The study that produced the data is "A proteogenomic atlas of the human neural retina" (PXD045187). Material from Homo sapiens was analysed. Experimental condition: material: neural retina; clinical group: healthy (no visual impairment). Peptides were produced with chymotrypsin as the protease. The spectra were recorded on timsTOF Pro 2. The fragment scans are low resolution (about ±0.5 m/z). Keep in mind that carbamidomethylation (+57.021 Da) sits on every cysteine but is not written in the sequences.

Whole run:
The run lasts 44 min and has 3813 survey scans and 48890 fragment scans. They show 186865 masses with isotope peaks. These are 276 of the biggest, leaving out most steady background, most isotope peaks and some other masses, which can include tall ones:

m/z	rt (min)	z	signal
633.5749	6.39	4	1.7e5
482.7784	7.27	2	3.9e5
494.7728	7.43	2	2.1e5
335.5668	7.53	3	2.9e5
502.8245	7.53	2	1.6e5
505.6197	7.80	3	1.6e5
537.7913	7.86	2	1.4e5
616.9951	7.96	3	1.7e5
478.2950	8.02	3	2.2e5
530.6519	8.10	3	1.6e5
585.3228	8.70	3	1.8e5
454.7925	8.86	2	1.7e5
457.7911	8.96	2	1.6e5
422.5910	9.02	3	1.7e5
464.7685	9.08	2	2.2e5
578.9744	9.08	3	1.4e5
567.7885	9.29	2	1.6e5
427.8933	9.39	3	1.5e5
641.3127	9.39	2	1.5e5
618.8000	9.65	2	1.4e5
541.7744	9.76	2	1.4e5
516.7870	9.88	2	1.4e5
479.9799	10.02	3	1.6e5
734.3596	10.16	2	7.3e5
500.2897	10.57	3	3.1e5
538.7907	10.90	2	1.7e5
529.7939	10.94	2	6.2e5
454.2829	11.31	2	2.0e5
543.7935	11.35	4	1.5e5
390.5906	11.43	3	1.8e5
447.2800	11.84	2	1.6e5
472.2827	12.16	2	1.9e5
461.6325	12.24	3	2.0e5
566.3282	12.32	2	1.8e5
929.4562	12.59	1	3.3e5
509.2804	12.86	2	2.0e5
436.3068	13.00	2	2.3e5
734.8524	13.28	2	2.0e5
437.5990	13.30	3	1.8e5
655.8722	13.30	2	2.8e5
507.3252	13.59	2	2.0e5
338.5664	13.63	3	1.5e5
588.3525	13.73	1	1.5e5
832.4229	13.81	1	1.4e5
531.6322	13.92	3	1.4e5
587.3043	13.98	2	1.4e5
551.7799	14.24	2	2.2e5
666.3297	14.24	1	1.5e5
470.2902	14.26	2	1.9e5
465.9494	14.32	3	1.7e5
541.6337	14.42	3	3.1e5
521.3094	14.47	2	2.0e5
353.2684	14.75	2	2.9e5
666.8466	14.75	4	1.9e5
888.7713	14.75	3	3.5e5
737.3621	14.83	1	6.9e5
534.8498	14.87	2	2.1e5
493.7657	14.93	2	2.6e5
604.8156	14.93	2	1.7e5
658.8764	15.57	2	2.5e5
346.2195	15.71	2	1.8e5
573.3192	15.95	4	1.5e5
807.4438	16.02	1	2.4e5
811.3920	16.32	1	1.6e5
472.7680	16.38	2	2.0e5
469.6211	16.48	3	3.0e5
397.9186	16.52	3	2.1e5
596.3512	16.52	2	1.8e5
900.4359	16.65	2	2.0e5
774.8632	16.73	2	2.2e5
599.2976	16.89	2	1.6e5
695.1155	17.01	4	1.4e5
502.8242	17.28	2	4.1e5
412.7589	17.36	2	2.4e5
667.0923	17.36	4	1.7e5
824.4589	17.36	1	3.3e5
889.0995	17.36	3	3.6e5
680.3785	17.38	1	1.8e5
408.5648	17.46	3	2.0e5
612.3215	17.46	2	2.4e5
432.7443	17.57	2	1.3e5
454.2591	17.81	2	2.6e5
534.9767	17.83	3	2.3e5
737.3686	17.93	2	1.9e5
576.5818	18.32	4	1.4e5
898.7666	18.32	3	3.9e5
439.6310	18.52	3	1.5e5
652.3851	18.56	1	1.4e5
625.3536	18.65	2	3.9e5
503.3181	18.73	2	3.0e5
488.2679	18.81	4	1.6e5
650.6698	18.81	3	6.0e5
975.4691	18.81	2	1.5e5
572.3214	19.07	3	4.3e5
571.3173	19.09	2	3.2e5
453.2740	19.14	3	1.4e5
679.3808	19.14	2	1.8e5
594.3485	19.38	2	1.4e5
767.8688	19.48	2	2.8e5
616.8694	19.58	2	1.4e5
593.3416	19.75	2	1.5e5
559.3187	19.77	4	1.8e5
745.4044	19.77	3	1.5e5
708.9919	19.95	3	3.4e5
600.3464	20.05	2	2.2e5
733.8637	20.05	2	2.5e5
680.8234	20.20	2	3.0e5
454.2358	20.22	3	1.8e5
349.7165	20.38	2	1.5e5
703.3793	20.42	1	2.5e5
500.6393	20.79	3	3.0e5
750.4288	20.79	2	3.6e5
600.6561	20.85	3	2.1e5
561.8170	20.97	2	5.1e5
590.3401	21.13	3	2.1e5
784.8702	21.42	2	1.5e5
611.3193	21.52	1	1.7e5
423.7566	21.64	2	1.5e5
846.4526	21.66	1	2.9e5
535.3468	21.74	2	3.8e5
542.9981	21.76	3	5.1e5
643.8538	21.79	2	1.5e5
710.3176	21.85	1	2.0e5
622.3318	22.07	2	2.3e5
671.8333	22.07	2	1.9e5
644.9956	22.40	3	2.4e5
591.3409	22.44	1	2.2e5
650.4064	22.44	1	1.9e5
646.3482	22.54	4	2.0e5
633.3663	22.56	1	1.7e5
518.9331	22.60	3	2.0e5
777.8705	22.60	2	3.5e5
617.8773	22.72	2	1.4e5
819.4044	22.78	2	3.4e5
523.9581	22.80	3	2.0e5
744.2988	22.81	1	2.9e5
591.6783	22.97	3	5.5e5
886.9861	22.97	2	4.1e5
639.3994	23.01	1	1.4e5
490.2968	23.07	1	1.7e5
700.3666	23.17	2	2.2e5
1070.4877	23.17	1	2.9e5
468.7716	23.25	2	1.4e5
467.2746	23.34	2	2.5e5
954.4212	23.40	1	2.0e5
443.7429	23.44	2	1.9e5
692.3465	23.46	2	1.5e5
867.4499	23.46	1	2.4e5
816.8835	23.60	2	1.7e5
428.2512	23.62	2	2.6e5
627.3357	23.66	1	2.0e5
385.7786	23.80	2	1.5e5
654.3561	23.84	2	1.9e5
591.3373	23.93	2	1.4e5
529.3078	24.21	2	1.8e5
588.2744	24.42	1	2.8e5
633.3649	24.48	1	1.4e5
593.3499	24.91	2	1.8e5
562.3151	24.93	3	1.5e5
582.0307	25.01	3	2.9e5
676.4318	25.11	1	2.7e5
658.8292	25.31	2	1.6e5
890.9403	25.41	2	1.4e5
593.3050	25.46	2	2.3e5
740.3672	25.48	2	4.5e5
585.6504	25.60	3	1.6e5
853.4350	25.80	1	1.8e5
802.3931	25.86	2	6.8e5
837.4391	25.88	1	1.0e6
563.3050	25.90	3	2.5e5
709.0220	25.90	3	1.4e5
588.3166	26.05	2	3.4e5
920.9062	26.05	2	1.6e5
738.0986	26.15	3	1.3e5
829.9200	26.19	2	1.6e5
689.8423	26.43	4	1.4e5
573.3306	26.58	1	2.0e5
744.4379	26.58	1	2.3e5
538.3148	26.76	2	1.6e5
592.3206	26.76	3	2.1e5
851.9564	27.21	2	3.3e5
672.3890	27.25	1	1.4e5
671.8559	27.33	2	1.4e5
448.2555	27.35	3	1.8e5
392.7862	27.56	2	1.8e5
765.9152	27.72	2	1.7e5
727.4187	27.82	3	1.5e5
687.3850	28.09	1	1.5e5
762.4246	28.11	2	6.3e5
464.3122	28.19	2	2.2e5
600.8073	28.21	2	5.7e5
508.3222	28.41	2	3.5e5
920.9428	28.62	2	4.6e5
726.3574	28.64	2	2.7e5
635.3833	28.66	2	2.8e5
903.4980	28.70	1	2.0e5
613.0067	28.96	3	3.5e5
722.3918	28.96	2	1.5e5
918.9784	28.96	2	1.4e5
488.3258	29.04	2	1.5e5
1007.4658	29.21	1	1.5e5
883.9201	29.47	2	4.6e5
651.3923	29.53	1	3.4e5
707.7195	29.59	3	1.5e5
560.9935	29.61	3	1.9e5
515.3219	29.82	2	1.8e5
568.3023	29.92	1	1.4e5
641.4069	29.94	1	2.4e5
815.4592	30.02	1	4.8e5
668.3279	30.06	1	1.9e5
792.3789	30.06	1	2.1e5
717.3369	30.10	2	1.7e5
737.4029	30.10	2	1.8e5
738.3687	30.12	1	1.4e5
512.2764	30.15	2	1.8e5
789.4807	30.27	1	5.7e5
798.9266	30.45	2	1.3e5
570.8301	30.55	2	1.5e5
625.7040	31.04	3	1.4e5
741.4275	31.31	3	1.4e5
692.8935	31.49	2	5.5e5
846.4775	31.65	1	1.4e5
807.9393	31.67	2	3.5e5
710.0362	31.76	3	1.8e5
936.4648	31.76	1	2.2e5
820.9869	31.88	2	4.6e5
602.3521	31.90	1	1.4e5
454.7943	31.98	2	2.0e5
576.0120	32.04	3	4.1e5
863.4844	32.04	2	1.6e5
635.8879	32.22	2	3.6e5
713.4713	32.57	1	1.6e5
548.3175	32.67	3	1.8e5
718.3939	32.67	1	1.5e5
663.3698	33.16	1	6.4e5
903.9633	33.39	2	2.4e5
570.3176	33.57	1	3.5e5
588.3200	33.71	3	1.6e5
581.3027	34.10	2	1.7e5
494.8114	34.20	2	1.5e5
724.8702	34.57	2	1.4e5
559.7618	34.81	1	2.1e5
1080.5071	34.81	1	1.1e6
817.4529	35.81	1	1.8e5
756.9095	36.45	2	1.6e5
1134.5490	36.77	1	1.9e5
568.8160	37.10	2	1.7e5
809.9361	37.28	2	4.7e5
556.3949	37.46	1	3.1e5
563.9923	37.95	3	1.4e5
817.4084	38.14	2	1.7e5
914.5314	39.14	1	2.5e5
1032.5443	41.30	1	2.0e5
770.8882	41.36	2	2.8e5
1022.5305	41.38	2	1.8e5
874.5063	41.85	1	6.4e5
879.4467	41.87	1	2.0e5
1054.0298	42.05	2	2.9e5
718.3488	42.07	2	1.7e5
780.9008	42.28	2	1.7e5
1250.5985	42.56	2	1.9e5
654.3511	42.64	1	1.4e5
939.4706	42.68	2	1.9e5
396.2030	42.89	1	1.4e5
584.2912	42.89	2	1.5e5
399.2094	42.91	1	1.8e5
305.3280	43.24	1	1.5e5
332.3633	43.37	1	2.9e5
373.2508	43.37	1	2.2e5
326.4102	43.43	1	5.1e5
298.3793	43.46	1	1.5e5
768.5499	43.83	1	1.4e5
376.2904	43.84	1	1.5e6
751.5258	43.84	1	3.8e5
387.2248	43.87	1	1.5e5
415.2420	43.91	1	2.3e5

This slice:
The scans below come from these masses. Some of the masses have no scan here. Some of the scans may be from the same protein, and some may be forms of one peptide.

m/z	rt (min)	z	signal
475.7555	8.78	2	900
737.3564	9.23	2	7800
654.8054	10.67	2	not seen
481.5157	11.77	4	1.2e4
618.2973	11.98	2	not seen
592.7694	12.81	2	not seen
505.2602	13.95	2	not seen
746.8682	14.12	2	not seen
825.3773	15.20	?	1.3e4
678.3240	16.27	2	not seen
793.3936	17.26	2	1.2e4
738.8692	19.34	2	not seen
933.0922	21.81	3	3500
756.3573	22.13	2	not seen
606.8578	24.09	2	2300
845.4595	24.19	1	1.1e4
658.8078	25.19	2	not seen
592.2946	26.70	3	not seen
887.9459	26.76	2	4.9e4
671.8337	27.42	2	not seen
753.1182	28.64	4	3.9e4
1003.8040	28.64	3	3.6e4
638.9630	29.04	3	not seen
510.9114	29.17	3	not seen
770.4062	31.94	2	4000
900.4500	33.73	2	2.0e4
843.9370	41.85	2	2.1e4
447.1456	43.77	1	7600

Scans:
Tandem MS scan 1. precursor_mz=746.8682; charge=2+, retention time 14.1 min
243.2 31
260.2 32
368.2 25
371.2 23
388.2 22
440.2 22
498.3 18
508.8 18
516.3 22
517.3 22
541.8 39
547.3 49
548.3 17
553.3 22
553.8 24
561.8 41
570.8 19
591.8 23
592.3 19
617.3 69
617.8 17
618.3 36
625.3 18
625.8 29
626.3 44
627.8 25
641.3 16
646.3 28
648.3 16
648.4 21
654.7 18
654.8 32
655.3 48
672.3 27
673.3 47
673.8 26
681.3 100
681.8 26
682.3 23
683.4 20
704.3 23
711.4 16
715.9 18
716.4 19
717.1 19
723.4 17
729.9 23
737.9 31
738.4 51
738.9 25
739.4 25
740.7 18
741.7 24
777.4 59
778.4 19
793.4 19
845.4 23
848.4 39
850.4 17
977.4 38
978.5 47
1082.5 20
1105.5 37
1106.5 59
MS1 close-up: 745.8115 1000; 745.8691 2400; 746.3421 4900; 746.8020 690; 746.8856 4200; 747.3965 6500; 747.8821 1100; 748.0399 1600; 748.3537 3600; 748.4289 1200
Best hit: ALKSM[Oxidation]TEAEQQQL
Match confidence: 0.99
Protein: Creatine kinase B-type (CKB, P12277)
Fragment assignments: b12++ 681.3; b11++ 617.3; b7 777.4; b5 547.3; b8 848.4; b9 977.4; b10 1105.5; y2 260.2; y11++ 654.8; precursor-H2O++ 737.9; y2-NH3 243.2; y7 845.4; y3-NH3 371.2; y3 388.2; y4 516.3; b6 648.4; y6 716.4; b7 isotope 778.4; y4-H2O 498.3; b5 isotope 548.3; y12++ 711.4

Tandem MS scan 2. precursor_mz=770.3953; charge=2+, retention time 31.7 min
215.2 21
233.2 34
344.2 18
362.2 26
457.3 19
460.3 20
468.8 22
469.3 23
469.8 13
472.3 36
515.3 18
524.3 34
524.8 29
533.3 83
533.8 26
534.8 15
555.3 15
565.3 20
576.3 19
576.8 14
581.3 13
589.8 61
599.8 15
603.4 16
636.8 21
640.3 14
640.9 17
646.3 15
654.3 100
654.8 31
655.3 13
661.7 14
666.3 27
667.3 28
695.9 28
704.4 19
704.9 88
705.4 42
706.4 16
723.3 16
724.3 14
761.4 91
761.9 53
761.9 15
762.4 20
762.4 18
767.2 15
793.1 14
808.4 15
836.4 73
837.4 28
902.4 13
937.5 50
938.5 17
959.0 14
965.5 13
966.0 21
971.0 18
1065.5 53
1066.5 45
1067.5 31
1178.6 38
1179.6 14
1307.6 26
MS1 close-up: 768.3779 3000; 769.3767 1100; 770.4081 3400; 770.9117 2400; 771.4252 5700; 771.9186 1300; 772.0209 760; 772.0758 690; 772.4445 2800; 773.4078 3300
Best hit: TRFCTGLTQIETL
Match confidence: 0.99
Protein: Creatine kinase B-type (CKB, P12277)
Fragment assignments: b11++ 654.3; precursor-H2O++ 761.4; b12++ 704.9; b9++ 533.3; b7 836.4; b10++ 589.8; b9 1065.5; b8 937.5; b9 isotope 1066.5; b10 1178.6; y2 233.2; b7 isotope 837.4; b5 666.3; y3 362.2; b11 1307.6; b8++ 469.3; y2-H2O 215.2; b4 565.3; y6 704.4; y4-H2O 457.3; y3-H2O 344.2; b8 isotope 938.5; y5 603.4; b6 723.3; a7 808.4; b10 isotope 1179.6

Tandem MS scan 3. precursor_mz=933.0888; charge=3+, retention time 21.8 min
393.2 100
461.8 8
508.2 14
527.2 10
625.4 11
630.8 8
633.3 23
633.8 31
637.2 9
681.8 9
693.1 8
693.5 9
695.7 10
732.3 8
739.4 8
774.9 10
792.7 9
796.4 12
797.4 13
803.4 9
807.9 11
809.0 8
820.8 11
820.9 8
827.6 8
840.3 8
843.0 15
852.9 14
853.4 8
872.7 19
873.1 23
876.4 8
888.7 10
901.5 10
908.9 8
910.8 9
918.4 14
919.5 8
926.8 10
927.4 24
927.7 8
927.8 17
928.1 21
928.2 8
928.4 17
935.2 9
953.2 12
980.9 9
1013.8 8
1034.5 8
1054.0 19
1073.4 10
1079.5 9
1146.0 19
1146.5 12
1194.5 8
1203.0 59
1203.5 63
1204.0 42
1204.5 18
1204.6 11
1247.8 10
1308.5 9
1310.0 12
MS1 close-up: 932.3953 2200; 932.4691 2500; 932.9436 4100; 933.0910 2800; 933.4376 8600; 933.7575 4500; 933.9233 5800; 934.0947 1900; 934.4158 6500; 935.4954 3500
Best hit: KPSDEHKTDLNPDNLQGGDDLDPNY
Match confidence: 0.90
Protein: Creatine kinase B-type (CKB, P12277)
Fragment assignments: y3 393.2; b22++ 1203.5; precursor-H2O+++ 927.4; b11++ 633.3; b21++ 1146.0; y4 508.2; b15++ 852.9; b14++ 796.4; b24++ 1308.5; b12++ 681.8; b17+++ 630.8; b13++ 739.4

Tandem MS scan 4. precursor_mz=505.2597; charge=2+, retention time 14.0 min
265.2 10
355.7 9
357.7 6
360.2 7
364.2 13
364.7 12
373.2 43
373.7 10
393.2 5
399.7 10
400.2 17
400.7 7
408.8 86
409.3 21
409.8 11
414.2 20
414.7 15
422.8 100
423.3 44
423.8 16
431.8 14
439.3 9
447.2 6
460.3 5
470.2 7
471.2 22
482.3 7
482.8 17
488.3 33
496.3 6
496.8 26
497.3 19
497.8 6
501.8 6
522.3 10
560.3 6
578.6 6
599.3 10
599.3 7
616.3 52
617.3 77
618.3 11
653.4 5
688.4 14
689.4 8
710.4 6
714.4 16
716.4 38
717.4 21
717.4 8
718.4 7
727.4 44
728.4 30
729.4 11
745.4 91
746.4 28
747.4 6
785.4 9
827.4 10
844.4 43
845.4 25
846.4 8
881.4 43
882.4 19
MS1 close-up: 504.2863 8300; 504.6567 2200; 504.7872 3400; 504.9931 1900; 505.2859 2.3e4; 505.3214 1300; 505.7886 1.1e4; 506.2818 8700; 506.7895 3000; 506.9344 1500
Best hit: KGGNMKEVF
Match confidence: 0.99
Protein: Creatine kinase B-type (CKB, P12277) (or a close relative)
Fragment assignments: b8++ 422.8; b7 745.4; b6 616.3; b7-H2O 727.4; b7++ 373.2; b8 844.4; y8 881.4; b5 488.3; b7 isotope 746.4; b8 isotope 845.4; b5-NH3 471.2; y8 isotope 882.4; b8-NH3 827.4; b6-NH3 599.3; y2 265.2; y4 522.3; b5-H2O 470.2; precursor-H2O++ 496.3; y5 653.4; a5 460.3

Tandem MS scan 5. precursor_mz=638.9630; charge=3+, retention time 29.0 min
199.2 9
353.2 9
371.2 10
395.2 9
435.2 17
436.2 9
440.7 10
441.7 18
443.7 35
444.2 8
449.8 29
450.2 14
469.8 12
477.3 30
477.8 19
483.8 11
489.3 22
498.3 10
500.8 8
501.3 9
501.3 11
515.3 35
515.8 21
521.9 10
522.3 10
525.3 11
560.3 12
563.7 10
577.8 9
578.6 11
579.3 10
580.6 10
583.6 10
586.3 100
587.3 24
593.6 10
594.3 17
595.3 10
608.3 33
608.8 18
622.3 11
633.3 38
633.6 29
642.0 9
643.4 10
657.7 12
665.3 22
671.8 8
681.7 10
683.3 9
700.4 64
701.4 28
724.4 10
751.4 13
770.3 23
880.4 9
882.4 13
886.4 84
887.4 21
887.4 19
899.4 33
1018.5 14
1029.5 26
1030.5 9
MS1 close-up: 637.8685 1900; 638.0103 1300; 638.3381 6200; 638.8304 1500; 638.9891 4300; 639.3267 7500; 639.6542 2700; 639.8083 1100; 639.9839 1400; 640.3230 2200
Best hit: KSKDYEFMWNPHLGY
Match confidence: 0.99
Protein: Creatine kinase B-type (CKB, P12277)
Fragment assignments: y5 586.3; y7 886.4; y6 700.4; precursor-H2O+++ 633.3; y7++ 443.7; b8++ 515.3; b9++ 608.3; b7++ 449.8; y6 isotope 701.4; b8 1029.5; y5 isotope 587.3; y4 489.3; b10++ 665.3; y7 isotope 887.4; a5 594.3; b6 751.4; b5 622.3; b7-H2O++ 440.7; y6-NH3 683.3; b8 isotope 1030.5; b7-H2O 880.4

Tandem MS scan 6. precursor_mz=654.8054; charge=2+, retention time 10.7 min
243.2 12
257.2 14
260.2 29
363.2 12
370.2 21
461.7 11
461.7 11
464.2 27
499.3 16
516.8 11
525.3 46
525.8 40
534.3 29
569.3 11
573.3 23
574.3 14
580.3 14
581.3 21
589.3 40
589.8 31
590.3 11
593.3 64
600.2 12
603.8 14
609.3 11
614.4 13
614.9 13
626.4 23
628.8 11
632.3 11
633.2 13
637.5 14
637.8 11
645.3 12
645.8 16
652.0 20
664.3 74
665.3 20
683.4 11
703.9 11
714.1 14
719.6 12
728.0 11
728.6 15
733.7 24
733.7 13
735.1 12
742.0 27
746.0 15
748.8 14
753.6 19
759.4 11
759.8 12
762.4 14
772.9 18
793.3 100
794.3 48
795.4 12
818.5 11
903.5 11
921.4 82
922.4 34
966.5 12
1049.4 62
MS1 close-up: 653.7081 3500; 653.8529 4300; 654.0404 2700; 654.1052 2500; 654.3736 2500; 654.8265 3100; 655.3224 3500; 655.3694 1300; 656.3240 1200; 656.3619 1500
Compared with scan 1, the neutral mass is about 184.13 Da lighter. Shared peaks include that scan's y2. Moved by the same mass: scan 1's b5 to 363.2 (b3 here), b6 to 464.2 (b4 here), b7 to 593.3 (b5 here), b8 to 664.3 (b6 here), b9 to 793.3 (b7 here).
Best hit: KSM[Oxidation]TEAEQQQL
Match confidence: 0.99
Protein: Creatine kinase B-type (CKB, P12277)
Fragment assignments: b7 793.3; b8 921.4; b6 664.3; b5 593.3; b9 1049.4; b7 isotope 794.3; b9++ 525.3; b10++ 589.3; b8 isotope 922.4; y2 260.2; b4 464.2; y3-H2O 370.2; b6 isotope 665.3; y4-NH3 499.3; precursor-H2O++ 645.8; y2-NH3 243.2; b3 363.2; y5 645.3; b8-H2O 903.5

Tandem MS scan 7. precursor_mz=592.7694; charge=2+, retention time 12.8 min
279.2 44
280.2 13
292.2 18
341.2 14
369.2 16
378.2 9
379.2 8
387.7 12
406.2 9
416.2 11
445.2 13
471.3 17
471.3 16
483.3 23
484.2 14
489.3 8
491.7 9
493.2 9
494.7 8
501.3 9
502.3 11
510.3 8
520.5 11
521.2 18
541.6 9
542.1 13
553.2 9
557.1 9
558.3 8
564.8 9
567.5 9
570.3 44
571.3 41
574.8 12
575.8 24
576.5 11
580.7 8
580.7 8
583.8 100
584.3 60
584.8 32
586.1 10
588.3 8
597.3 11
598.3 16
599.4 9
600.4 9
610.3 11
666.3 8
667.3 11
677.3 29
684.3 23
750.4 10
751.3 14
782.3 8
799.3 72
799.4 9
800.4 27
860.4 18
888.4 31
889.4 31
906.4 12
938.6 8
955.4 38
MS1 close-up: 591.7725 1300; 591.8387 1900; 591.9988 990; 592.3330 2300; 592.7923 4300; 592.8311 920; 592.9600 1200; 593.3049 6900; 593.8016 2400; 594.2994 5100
Best hit: QTGVDNPGHPY
Match confidence: 0.99
Protein: Creatine kinase B-type (CKB, P12277)
Fragment assignments: precursor-H2O++ 583.8; y7 799.3; y5 570.3; y2 279.2; y9 955.4; b9-H2O 888.4; y6 684.3; b5-H2O 483.3; b6-NH3 598.3; b4-NH3 369.2; b8-H2O 751.3; b9 906.4; b6-H2O 597.3; y6-NH3 667.3; y3 416.2; b5 501.3; y7-NH3 782.3; y6-H2O 666.3

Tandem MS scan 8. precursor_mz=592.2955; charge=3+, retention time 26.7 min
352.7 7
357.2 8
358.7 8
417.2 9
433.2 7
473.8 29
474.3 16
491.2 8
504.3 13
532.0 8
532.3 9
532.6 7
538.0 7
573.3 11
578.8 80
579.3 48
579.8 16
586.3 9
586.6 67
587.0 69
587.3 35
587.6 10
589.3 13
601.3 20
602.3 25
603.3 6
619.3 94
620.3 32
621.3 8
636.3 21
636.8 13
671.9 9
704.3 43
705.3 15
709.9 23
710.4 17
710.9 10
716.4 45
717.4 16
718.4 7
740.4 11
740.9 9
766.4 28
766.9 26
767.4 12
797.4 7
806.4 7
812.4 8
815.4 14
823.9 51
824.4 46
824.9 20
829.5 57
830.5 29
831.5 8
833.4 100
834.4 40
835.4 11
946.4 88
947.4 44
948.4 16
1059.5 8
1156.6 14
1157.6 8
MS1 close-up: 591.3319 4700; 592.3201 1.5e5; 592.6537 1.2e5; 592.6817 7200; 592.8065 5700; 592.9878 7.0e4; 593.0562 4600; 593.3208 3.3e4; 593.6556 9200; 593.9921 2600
Best hit: KDLFDPIIEDRHGGY
Match confidence: 0.99
Protein: Creatine kinase B-type (CKB, P12277)
Fragment assignments: y7 833.4; b5 619.3; y8 946.4; y10++ 578.8; precursor-H2O+++ 586.6; b7 829.5; y14++ 823.9; b6 716.4; y8 isotope 947.4; y6 704.3; y7 isotope 834.4; b5 isotope 620.3; y8++ or y12+++ 473.8; b7 isotope 830.5; y13++ 766.4; b5-NH3 602.3; y12++ 709.9; y11++ 636.3; b5-H2O 601.3; b6 isotope 717.4; y6 isotope 705.3; y10 1156.6; b4 504.3; y5 589.3; b12++ 740.4; y7++ 417.2; b11++ 671.9; b3 357.2; y10 isotope 1157.6; b7-NH3 812.4; y9 1059.5; b14+++ 532.0; b6++ 358.7; y6++ 352.7; y4 433.2; b14++ 797.4; b5-NH3 isotope 603.3

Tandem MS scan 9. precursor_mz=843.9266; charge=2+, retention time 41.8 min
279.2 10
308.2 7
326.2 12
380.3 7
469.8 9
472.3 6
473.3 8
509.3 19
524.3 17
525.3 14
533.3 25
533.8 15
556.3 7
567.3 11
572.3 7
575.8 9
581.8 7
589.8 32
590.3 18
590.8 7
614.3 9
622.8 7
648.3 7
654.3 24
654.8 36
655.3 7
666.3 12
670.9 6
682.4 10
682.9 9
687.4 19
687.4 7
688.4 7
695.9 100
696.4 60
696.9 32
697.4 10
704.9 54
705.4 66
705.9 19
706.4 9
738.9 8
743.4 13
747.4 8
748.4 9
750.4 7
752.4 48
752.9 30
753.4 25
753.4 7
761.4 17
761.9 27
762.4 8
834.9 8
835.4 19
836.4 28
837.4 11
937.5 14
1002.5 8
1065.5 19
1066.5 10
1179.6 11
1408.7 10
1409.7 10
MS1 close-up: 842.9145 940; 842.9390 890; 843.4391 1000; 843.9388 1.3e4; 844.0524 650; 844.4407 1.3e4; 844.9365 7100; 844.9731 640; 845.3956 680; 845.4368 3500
Compared with scan 2, the neutral mass is about 147.06 Da heavier. Recurring here: scan 2's b5, b7, b8, b9, b9++, b10++, b11++ and b12++. Moved by the same mass: scan 2's y2 to 380.3 (y3 here), y3 to 509.3 (y4 here), y5 to 750.4 (y6 here).
Best hit: TRFCTGLTQIETLF
Match confidence: 0.99
Protein: Creatine kinase B-type (CKB, P12277)
Fragment assignments: b6-H2O 705.4; b12++ 704.9; b10++ 589.8; b7 836.4; b9++ 533.3; b11++ 654.3; b9 1065.5; y4 509.3; b13++ 761.4; b8 937.5; b5 666.3; b7 isotope 837.4; y2 279.2; b12 isotope 1409.7; b9 isotope 1066.5; b12 1408.7; precursor-H2O++ 834.9; b5-H2O 648.3; y6 750.4; y3 380.3

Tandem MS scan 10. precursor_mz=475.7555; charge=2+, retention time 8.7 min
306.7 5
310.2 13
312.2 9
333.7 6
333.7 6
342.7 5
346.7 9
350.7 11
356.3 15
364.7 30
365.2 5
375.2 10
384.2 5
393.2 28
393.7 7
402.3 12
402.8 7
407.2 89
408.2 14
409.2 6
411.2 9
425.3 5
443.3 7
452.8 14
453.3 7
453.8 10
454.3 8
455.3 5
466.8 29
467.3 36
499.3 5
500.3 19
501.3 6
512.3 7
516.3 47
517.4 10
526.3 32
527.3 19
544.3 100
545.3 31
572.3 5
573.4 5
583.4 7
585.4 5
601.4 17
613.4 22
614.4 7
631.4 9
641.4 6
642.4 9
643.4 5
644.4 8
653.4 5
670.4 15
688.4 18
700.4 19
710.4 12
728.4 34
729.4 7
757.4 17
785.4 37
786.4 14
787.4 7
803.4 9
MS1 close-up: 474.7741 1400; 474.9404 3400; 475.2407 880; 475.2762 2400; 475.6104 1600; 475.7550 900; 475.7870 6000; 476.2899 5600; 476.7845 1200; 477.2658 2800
Best hit: RAKSTPSGF
Match confidence: 0.99
Protein: Creatine kinase B-type (CKB, P12277)
Fragment assignments: b5 544.3; y4 407.2; b8 785.4; b7 728.4; b5-H2O 526.3; b5 isotope 545.3; precursor-H2O++ 466.8; a6 613.4; a7 700.4; a8 757.4; b3 356.3; y4 isotope 408.2; b8 isotope 786.4; y3 310.2; b7-H2O 710.4; b4 443.3; b7 isotope 729.4; b6 641.4; b4-H2O 425.3

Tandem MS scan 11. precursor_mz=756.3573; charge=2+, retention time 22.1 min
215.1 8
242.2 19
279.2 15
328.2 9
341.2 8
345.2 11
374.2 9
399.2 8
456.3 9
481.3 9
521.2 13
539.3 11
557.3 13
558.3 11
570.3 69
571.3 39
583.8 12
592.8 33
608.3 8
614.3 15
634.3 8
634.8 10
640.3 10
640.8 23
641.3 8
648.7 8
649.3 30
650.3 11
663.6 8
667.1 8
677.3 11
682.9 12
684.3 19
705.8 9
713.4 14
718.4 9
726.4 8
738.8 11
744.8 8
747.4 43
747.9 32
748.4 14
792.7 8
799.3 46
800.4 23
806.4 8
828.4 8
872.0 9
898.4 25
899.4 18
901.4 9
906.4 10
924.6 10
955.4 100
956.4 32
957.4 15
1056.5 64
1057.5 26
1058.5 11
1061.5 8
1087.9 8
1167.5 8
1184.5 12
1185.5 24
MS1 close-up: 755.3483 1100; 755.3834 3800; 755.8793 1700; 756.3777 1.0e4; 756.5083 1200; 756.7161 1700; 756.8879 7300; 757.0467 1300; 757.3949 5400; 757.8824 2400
Relative to scan 7, this peptide measures about 327.18 Da heavier. Shared peaks include scan 7's y2, y5, y6, y7 and y9. Shifted by that mass: scan 7's b5 to 828.4 (b8 here).
Best hit: DVIQTGVDNPGHPY
Match confidence: 0.99
Protein: Creatine kinase B-type (CKB, P12277)
Fragment assignments: y9 955.4; y5 570.3; y10 1056.5; y7 799.3; precursor-H2O++ 747.4; y11++ 592.8; y9 isotope 956.4; y12++ 649.3; y10 isotope 1057.5; y8 898.4; y7 isotope 800.4; y6 684.3; y8 isotope 899.4; b6 614.3; y2 279.2; b7 713.4; b5 557.3; y11 1184.5; b5-H2O 539.3; b3 328.2; b4 456.3; b2 215.1; y11-NH3 1167.5; b12-H2O++ 608.3; y3-NH3 399.2; b8 828.4

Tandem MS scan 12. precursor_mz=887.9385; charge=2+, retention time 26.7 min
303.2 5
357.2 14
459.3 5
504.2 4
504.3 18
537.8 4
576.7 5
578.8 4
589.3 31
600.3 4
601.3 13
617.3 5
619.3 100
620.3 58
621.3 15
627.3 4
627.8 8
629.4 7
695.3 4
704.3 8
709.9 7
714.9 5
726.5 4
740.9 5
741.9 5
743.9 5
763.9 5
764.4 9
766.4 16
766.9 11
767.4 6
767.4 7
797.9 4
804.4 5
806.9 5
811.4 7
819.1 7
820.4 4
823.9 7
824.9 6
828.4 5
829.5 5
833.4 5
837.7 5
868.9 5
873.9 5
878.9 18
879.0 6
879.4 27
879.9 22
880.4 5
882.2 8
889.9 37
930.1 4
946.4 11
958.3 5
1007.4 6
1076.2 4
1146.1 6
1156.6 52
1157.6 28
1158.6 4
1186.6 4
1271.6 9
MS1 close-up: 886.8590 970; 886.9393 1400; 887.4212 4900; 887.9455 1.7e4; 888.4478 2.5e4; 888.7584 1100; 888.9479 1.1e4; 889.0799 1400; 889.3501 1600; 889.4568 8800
Same neutral mass as scan 8, in a different charge state and at about the same time. Shared peaks include that scan's y6, y7, y8, y10, y10++, y12++, y13++ and y14++.
Best hit: KDLFDPIIEDRHGGY
Match confidence: 0.99
Protein: Creatine kinase B-type (CKB, P12277)
Fragment assignments: b5 619.3; y10 1156.6; y5 589.3; y10 isotope 1157.6; precursor-H2O++ 878.9; b4 504.3; y13++ 766.4; b3 357.2; b5-H2O 601.3; y8 946.4; y11 1271.6; y6 704.3; y14++ 823.9; y12++ 709.9; b7-H2O 811.4; y7 833.4; b7 829.5; b10 1186.6; y10++ 578.8

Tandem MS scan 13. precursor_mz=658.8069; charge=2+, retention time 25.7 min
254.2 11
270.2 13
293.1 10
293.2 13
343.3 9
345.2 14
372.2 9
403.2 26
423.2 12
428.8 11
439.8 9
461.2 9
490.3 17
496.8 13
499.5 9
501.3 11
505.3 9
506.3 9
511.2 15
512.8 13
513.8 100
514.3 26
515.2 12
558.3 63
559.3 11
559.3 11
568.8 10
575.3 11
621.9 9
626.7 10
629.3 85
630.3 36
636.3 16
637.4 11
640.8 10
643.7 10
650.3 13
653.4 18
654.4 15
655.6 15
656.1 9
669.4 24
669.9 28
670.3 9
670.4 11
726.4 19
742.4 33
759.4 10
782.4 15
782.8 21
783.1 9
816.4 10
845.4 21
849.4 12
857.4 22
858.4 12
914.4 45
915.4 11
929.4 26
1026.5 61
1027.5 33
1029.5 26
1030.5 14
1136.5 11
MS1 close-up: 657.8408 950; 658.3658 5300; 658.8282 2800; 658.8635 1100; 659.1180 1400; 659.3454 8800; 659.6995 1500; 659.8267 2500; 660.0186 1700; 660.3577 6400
Best hit: SSLDGDLAGRYY
Match confidence: 0.99
Protein: Creatine kinase B-type (CKB, P12277)
Fragment assignments: y5 629.3; y4 558.3; y8 914.4; y5 isotope 630.3; y6 742.4; y9 1029.5; b4 403.2; y7 857.4; y2 345.2; y9 isotope 1030.5; b3-H2O 270.2; y7 isotope 858.4; y4 isotope 559.3; y3 501.3; b6 575.3; y8 isotope 915.4; b8 759.4; b9 816.4

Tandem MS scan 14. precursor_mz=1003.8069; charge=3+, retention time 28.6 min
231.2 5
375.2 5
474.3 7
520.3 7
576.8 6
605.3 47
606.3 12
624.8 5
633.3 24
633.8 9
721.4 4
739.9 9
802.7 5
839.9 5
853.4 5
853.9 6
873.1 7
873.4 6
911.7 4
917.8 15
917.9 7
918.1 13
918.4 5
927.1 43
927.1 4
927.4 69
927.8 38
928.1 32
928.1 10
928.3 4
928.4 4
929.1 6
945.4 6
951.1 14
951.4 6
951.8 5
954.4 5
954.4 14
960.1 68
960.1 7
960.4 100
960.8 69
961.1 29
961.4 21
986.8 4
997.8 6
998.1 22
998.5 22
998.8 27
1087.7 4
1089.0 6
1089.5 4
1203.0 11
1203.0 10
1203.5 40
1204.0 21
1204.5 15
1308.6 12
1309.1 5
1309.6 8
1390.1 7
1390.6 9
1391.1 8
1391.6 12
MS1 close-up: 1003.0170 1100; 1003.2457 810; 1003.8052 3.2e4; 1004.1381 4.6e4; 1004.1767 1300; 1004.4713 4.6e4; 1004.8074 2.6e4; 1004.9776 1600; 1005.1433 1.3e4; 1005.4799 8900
Against scan 3, this peptide measures about 212.15 Da heavier. The peaks in common include that scan's b11++, b22++ and b24++. Shifted by that mass: that scan's y3 to 605.3 (y5 here).
Best hit: KPSDEHKTDLNPDNLQGGDDLDPNYVL
Match confidence: 0.60
Protein: Creatine kinase B-type (CKB, P12277), if the peptide is right
Fragment assignments: b26+++ 960.4; b25+++ 927.4; y5 605.3; b22++ 1203.5; b11++ 633.3; precursor-H2O+++ 998.1; y5 isotope 606.3; b24++ 1308.6; b25++ 1390.6; b20++ 1089.0; b17++ 945.4; y2 231.2

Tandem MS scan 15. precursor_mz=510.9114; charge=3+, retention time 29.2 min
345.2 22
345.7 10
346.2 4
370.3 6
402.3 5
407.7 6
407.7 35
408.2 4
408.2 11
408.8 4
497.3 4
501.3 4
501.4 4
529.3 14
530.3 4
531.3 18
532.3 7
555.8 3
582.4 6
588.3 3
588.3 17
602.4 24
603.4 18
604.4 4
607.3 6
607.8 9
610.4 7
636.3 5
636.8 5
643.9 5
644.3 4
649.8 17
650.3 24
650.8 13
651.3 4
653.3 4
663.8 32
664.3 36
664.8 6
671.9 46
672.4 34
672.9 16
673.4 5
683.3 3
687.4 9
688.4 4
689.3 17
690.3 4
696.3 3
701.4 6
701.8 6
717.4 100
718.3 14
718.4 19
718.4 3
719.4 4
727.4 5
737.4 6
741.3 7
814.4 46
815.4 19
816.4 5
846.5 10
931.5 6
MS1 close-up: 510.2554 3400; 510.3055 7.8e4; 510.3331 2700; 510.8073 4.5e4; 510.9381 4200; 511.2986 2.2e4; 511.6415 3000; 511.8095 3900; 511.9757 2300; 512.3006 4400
Best hit: GMARDWPDARGIW
Match confidence: 0.99
Protein: Creatine kinase B-type (CKB, P12277) (or a close relative)
Fragment assignments: y6 or b6 717.4; y11++ 671.9; y7 or b7 814.4; y7++ or b7++ 407.7; b12++ 663.8; y5 602.4; b5 or y4 531.3; b11++ 607.3; y12++ 737.4; y10++ 636.3

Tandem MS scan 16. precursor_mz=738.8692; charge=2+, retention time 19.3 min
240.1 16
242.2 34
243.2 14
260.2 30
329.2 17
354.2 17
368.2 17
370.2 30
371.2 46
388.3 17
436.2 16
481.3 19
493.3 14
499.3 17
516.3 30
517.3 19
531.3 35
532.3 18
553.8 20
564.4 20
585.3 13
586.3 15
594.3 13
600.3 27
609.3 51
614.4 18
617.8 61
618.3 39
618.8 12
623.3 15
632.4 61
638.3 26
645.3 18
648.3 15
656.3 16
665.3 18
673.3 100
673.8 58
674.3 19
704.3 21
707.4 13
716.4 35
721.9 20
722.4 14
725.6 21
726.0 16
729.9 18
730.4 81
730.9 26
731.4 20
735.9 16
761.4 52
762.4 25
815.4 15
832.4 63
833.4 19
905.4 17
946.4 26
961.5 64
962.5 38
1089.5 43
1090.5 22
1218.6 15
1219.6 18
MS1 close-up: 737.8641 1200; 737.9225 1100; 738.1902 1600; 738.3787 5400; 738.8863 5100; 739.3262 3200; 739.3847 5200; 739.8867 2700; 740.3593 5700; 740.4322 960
Against scan 1, this peptide measures about 16.00 Da lighter. Recurring here: that scan's y2, y3, y4 and y6. Shifted by that mass: scan 1's b5 to 531.3, b6 to 632.4, b7 to 761.4, b8 to 832.4, b9 to 961.5.
Best hit: ALKSMTEAEQQQL
Match confidence: 0.99
Protein: Creatine kinase B-type (CKB, P12277)
Fragment assignments: b12++ 673.3; b9 961.5; b8 832.4; b6 632.4; b7 761.4; b11++ 609.3; y3-NH3 371.2; b10 1089.5; b9 isotope 962.5; b5 531.3; y6 716.4; y2-H2O 242.2; y2 260.2; y3-H2O 370.2; y4 516.3; y8 946.4; b7 isotope 762.4; b10 isotope 1090.5; b8 isotope 833.4; b9++ 481.3; y5 645.3; b6-H2O 614.4; precursor-H2O++ 729.9; y4-NH3 499.3; y3 388.3; b8-NH3 815.4

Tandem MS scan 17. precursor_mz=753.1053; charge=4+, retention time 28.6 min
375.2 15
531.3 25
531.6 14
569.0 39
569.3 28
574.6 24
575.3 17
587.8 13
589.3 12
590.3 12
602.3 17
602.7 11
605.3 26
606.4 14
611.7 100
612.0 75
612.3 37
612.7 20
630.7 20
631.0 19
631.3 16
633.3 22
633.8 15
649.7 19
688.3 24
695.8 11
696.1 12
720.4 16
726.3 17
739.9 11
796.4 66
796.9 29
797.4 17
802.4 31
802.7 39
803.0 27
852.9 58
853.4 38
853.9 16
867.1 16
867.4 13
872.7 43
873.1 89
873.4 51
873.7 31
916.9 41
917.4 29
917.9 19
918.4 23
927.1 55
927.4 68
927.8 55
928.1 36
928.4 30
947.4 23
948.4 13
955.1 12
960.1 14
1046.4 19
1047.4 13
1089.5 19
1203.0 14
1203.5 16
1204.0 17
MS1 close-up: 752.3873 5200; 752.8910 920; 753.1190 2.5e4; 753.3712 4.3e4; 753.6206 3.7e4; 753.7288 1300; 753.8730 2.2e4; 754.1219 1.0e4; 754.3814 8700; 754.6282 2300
Against scan 3, the neutral mass is about 212.15 Da heavier. Recurring here: that scan's b11++, b14++, b15++ and b22++. Shifted by that mass: that scan's y3 to 605.3 (y5 here), y4 to 720.4 (y6 here).
Best hit: KPSDEHKTDLNPDNLQGGDDLDPNYVL
Match confidence: 0.99
Protein: Creatine kinase B-type (CKB, P12277)
Fragment assignments: b16+++ 611.7; b24+++ 873.1; b25+++ 927.4; b14++ 796.4; b15++ 852.9; b16++ 916.9; b22+++ 802.7; b15+++ 569.0; y5 605.3; b11++ 633.3; y9-NH3 1046.4; b20++ 1089.5; y6 720.4; b22++ 1203.5; y9-NH3 isotope 1047.4

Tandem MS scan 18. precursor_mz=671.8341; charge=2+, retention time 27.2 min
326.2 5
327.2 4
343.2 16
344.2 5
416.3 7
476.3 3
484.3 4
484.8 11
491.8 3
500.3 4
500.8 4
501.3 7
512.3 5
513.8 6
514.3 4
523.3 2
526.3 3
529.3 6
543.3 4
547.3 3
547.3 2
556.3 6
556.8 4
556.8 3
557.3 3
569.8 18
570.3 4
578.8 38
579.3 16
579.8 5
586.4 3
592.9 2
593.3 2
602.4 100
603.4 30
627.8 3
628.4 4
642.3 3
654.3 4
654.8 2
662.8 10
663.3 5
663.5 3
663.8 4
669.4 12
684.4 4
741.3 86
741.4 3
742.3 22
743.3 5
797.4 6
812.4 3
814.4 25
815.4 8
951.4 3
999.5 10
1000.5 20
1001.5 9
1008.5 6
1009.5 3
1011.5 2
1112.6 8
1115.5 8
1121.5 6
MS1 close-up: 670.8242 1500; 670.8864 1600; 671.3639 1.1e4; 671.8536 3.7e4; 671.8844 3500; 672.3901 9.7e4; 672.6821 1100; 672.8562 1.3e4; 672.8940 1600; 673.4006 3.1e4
Best hit: ARDWPDARGIW
Match confidence: 0.99
Protein: Creatine kinase B-type (CKB, P12277) (or a close relative)
Fragment assignments: y5 602.4; b6 741.3; y5 isotope 603.4; y7 814.4; y8 1000.5; b10++ 569.8; b3 343.2; b8++ 484.8; precursor-H2O++ 662.8; y8 isotope 1001.5; y9 1115.5; y7 isotope 815.4; a4 501.3; y7-NH3 797.4; b10-NH3 1121.5; b4 529.3; b9-NH3 1008.5; b3-NH3 326.2; b4-NH3 512.3; y4-NH3 514.3; y8++ 500.8; b7 812.4; b8-NH3 951.4; b9-NH3 isotope 1009.5

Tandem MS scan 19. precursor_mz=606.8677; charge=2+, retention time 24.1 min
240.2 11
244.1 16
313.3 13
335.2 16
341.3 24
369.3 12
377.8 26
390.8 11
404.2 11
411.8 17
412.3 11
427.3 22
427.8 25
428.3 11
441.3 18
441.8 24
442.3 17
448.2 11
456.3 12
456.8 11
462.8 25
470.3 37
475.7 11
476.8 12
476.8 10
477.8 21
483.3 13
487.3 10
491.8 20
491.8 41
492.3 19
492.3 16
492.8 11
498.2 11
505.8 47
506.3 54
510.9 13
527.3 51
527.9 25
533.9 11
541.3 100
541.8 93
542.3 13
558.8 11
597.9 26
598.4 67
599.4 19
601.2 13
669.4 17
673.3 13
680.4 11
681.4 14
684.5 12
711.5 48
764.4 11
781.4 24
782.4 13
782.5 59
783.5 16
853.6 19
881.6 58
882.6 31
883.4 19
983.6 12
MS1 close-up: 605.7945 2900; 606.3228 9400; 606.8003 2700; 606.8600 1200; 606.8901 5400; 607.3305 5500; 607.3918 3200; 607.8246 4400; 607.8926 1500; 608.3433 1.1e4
Best hit: RAIEKLAVEAL
Match confidence: 0.99
Protein: Creatine kinase B-type (CKB, P12277)
Fragment assignments: b10++ 541.3; b7 782.5; b8 881.6; b6 711.5; b9++ 505.8; b4 470.3; b8 isotope 882.6; precursor-H2O++ 597.9; b3 341.3; b7 isotope 783.5; a3 313.3

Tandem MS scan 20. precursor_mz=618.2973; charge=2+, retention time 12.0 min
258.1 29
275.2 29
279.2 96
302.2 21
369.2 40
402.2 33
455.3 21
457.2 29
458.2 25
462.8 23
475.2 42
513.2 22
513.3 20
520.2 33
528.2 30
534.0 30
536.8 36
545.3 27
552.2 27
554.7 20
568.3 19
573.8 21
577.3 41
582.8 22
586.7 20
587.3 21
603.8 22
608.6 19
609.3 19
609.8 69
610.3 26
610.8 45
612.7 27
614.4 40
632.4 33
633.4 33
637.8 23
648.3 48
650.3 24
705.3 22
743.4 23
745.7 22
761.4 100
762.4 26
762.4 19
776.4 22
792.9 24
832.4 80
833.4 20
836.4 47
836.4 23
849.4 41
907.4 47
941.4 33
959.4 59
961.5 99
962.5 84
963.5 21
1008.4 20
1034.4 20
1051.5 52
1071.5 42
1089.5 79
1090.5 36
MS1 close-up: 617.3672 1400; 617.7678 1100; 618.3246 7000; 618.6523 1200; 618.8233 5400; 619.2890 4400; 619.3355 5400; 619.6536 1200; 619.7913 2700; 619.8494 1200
Compared with scan 16, this peptide measures about 241.14 Da lighter. Shared peaks include that scan's b6, b7, b8, b9 and b10. Moved by the same mass: scan 16's y4 to 275.2 (y2 here), y6 to 475.2 (y4 here), y8 to 705.3 (y6 here).
Best hit: ALKSMTEAEQQ
Match confidence: 0.99
Protein: Creatine kinase B-type (CKB, P12277)
Fragment assignments: b7 761.4; b9 961.5; b8 832.4; b10 1089.5; y9 1051.5; y7 836.4; b10-H2O 1071.5; y4 475.2; b6-H2O 614.4; b10 isotope 1090.5; b6 632.4; y2-NH3 258.1; y2 275.2; y4-H2O 457.2; b10++ 545.3; b7 isotope 762.4; b7-H2O 743.4; b5-H2O 513.2; y6 705.3; y10++ 582.8; y9-NH3 1034.4; b8 isotope 833.4; precursor-H2O++ 609.3

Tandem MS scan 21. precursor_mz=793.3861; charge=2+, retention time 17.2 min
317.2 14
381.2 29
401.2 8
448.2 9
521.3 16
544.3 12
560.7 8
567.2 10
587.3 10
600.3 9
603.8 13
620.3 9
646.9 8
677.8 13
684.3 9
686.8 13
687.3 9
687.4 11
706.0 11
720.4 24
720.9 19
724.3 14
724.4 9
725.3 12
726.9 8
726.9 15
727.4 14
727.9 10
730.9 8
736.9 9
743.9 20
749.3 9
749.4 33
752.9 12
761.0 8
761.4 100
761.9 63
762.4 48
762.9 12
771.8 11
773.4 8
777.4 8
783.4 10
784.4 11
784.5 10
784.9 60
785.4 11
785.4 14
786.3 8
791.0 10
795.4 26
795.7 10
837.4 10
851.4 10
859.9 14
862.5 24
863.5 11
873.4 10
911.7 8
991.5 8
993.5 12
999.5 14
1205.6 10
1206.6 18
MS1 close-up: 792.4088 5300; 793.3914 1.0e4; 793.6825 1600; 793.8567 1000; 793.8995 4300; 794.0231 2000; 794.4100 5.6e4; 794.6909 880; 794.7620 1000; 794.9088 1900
Best hit: VNEEDHLRVISM[Oxidation]Q
Match confidence: 0.99
Protein: Creatine kinase B-type (CKB, P12277)
Fragment assignments: y6 749.4; y3 381.2; y7 862.5; y12++ 743.9; b6 724.3; y8 999.5; y11++ 686.8; b8 993.5; precursor-H2O++ 784.4; y7 isotope 863.5; b10 1205.6; b5 587.3; b7 837.4

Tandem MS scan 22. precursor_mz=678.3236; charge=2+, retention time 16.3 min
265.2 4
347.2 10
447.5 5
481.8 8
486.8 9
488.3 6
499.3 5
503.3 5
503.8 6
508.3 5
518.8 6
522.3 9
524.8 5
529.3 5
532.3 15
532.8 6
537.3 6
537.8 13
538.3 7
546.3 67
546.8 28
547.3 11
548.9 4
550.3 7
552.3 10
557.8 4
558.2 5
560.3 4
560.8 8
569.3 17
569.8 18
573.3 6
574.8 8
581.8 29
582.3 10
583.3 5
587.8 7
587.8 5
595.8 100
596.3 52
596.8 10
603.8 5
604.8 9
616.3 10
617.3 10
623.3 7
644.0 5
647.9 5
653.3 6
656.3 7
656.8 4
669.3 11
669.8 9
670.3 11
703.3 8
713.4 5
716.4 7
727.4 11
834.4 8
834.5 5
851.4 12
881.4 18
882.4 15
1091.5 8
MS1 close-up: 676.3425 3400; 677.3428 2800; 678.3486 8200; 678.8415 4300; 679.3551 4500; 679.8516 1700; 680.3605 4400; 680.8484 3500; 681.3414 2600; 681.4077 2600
Against scan 4, the neutral mass is about 346.13 Da heavier. The peaks in common include that scan's y2, y4, y5 and y8. Moved by the same mass, divided by the ion's charge: scan 4's b5 to 834.4 (b8 here), b7 to 1091.5 (b10 here), b7++ to 546.3 (b10++ here), b8++ to 595.8 (b11++ here).
Best hit: SMQKGGNMKEVF
Match confidence: 0.99
Protein: Creatine kinase B-type (CKB, P12277)
Fragment assignments: b11++ 595.8; b10++ 546.3; y8 881.4; y10++ 569.3; b5 532.3; precursor-H2O++ 669.3; b3 347.2; y4 522.3; b10 1091.5; b7 703.3; b8 834.4; y5 653.3; y2 265.2

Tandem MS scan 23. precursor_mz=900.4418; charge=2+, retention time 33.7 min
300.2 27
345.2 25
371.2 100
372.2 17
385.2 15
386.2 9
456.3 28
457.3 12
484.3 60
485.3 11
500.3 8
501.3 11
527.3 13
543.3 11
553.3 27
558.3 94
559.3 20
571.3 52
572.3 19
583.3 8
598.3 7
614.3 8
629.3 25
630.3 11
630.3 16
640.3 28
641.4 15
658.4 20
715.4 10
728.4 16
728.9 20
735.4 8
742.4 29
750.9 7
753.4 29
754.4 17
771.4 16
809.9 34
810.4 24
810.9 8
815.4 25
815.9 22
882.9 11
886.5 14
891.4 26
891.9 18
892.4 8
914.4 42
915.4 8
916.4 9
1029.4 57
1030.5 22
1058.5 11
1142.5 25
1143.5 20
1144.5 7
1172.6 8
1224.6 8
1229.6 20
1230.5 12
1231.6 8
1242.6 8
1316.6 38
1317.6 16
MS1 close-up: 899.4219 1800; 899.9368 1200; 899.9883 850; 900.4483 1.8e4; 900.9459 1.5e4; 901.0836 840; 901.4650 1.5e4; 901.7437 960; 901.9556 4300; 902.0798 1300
Relative to scan 13, this peptide measures about 483.27 Da heavier. Recurring here: scan 13's y2, y3, y4, y5, y6, y8 and y9. Shifted by that mass: that scan's b4 to 886.5 (b9 here), b6 to 1058.5 (b11 here), b8 to 1242.6 (b13 here).
Best hit: AVEALSSLDGDLAGRYY
Match confidence: 0.99
Protein: Creatine kinase B-type (CKB, P12277)
Fragment assignments: b4 371.2; y4 558.3; b5 484.3; y9 1029.4; b6 571.3; y8 914.4; y12 1316.6; b16++ 809.9; b8-H2O 753.4; y6 742.4; a5 456.3; b7-H2O 640.3; b3 300.2; b6-H2O 553.3; precursor-H2O++ 891.4; y15++ 815.4; y5 629.3; y10 1142.5; y2 345.2; y9 isotope 1030.5; y11 1229.6; b7 658.4; y10 isotope 1143.5; y4 isotope 559.3; b6 isotope 572.3; b4 isotope 372.2; b8-H2O isotope 754.4; b8 771.4; y12 isotope 1317.6; b15++ 728.4; b7-H2O isotope 641.4; b9 886.5; y11 isotope 1230.5; y3 501.3; b11 1058.5; b5 isotope 485.3; a6 543.3; y13++ 715.4; y8 isotope 915.4; b13 1242.6; b13-H2O 1224.6; y14++ 750.9

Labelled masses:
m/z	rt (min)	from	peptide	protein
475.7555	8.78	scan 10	RAKSTPSGF	CKB
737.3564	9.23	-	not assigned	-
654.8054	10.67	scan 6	KSM[Oxidation]TEAEQQQL	CKB
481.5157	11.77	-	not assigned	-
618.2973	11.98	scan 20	ALKSMTEAEQQ	CKB
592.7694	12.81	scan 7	QTGVDNPGHPY	CKB
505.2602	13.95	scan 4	KGGNMKEVF	CKB (or a close relative)
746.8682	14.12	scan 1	ALKSM[Oxidation]TEAEQQQL	CKB
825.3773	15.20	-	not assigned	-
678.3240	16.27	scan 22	SMQKGGNMKEVF	CKB
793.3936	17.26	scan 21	VNEEDHLRVISM[Oxidation]Q	CKB
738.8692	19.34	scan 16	ALKSMTEAEQQQL	CKB
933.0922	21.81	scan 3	KPSDEHKTDLNPDNLQGGDDLDPNY	CKB
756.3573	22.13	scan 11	DVIQTGVDNPGHPY	CKB
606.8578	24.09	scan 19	RAIEKLAVEAL	CKB
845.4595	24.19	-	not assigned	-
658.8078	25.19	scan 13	SSLDGDLAGRYY	CKB
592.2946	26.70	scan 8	KDLFDPIIEDRHGGY	CKB
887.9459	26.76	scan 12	KDLFDPIIEDRHGGY	CKB
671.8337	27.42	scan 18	ARDWPDARGIW	CKB (or a close relative)
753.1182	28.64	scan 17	KPSDEHKTDLNPDNLQGGDDLDPNYVL	CKB
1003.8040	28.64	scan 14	KPSDEHKTDLNPDNLQGGDDLDPNYVL (uncertain)	CKB, if the peptide is right
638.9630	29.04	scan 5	KSKDYEFMWNPHLGY	CKB
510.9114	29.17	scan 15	GMARDWPDARGIW	CKB (or a close relative)
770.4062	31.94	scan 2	TRFCTGLTQIETL	CKB
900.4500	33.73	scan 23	AVEALSSLDGDLAGRYY	CKB
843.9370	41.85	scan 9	TRFCTGLTQIETLF	CKB
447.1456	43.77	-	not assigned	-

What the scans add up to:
- Scans 1, 2, 3, 4, 5, 6, 7, 8, 9, 10, 11, 12, 13, 15, 16, 17, 18, 19, 20, 21, 22 and 23: 20 peptides of Creatine kinase B-type (CKB, P12277). These scans cover residues 43-51, 55-68, 86-127, 152-187, 206-218 and 229-279 of its 381 residues. 3 of the peptides could also come from a close relative. Scan 14 may belong here too.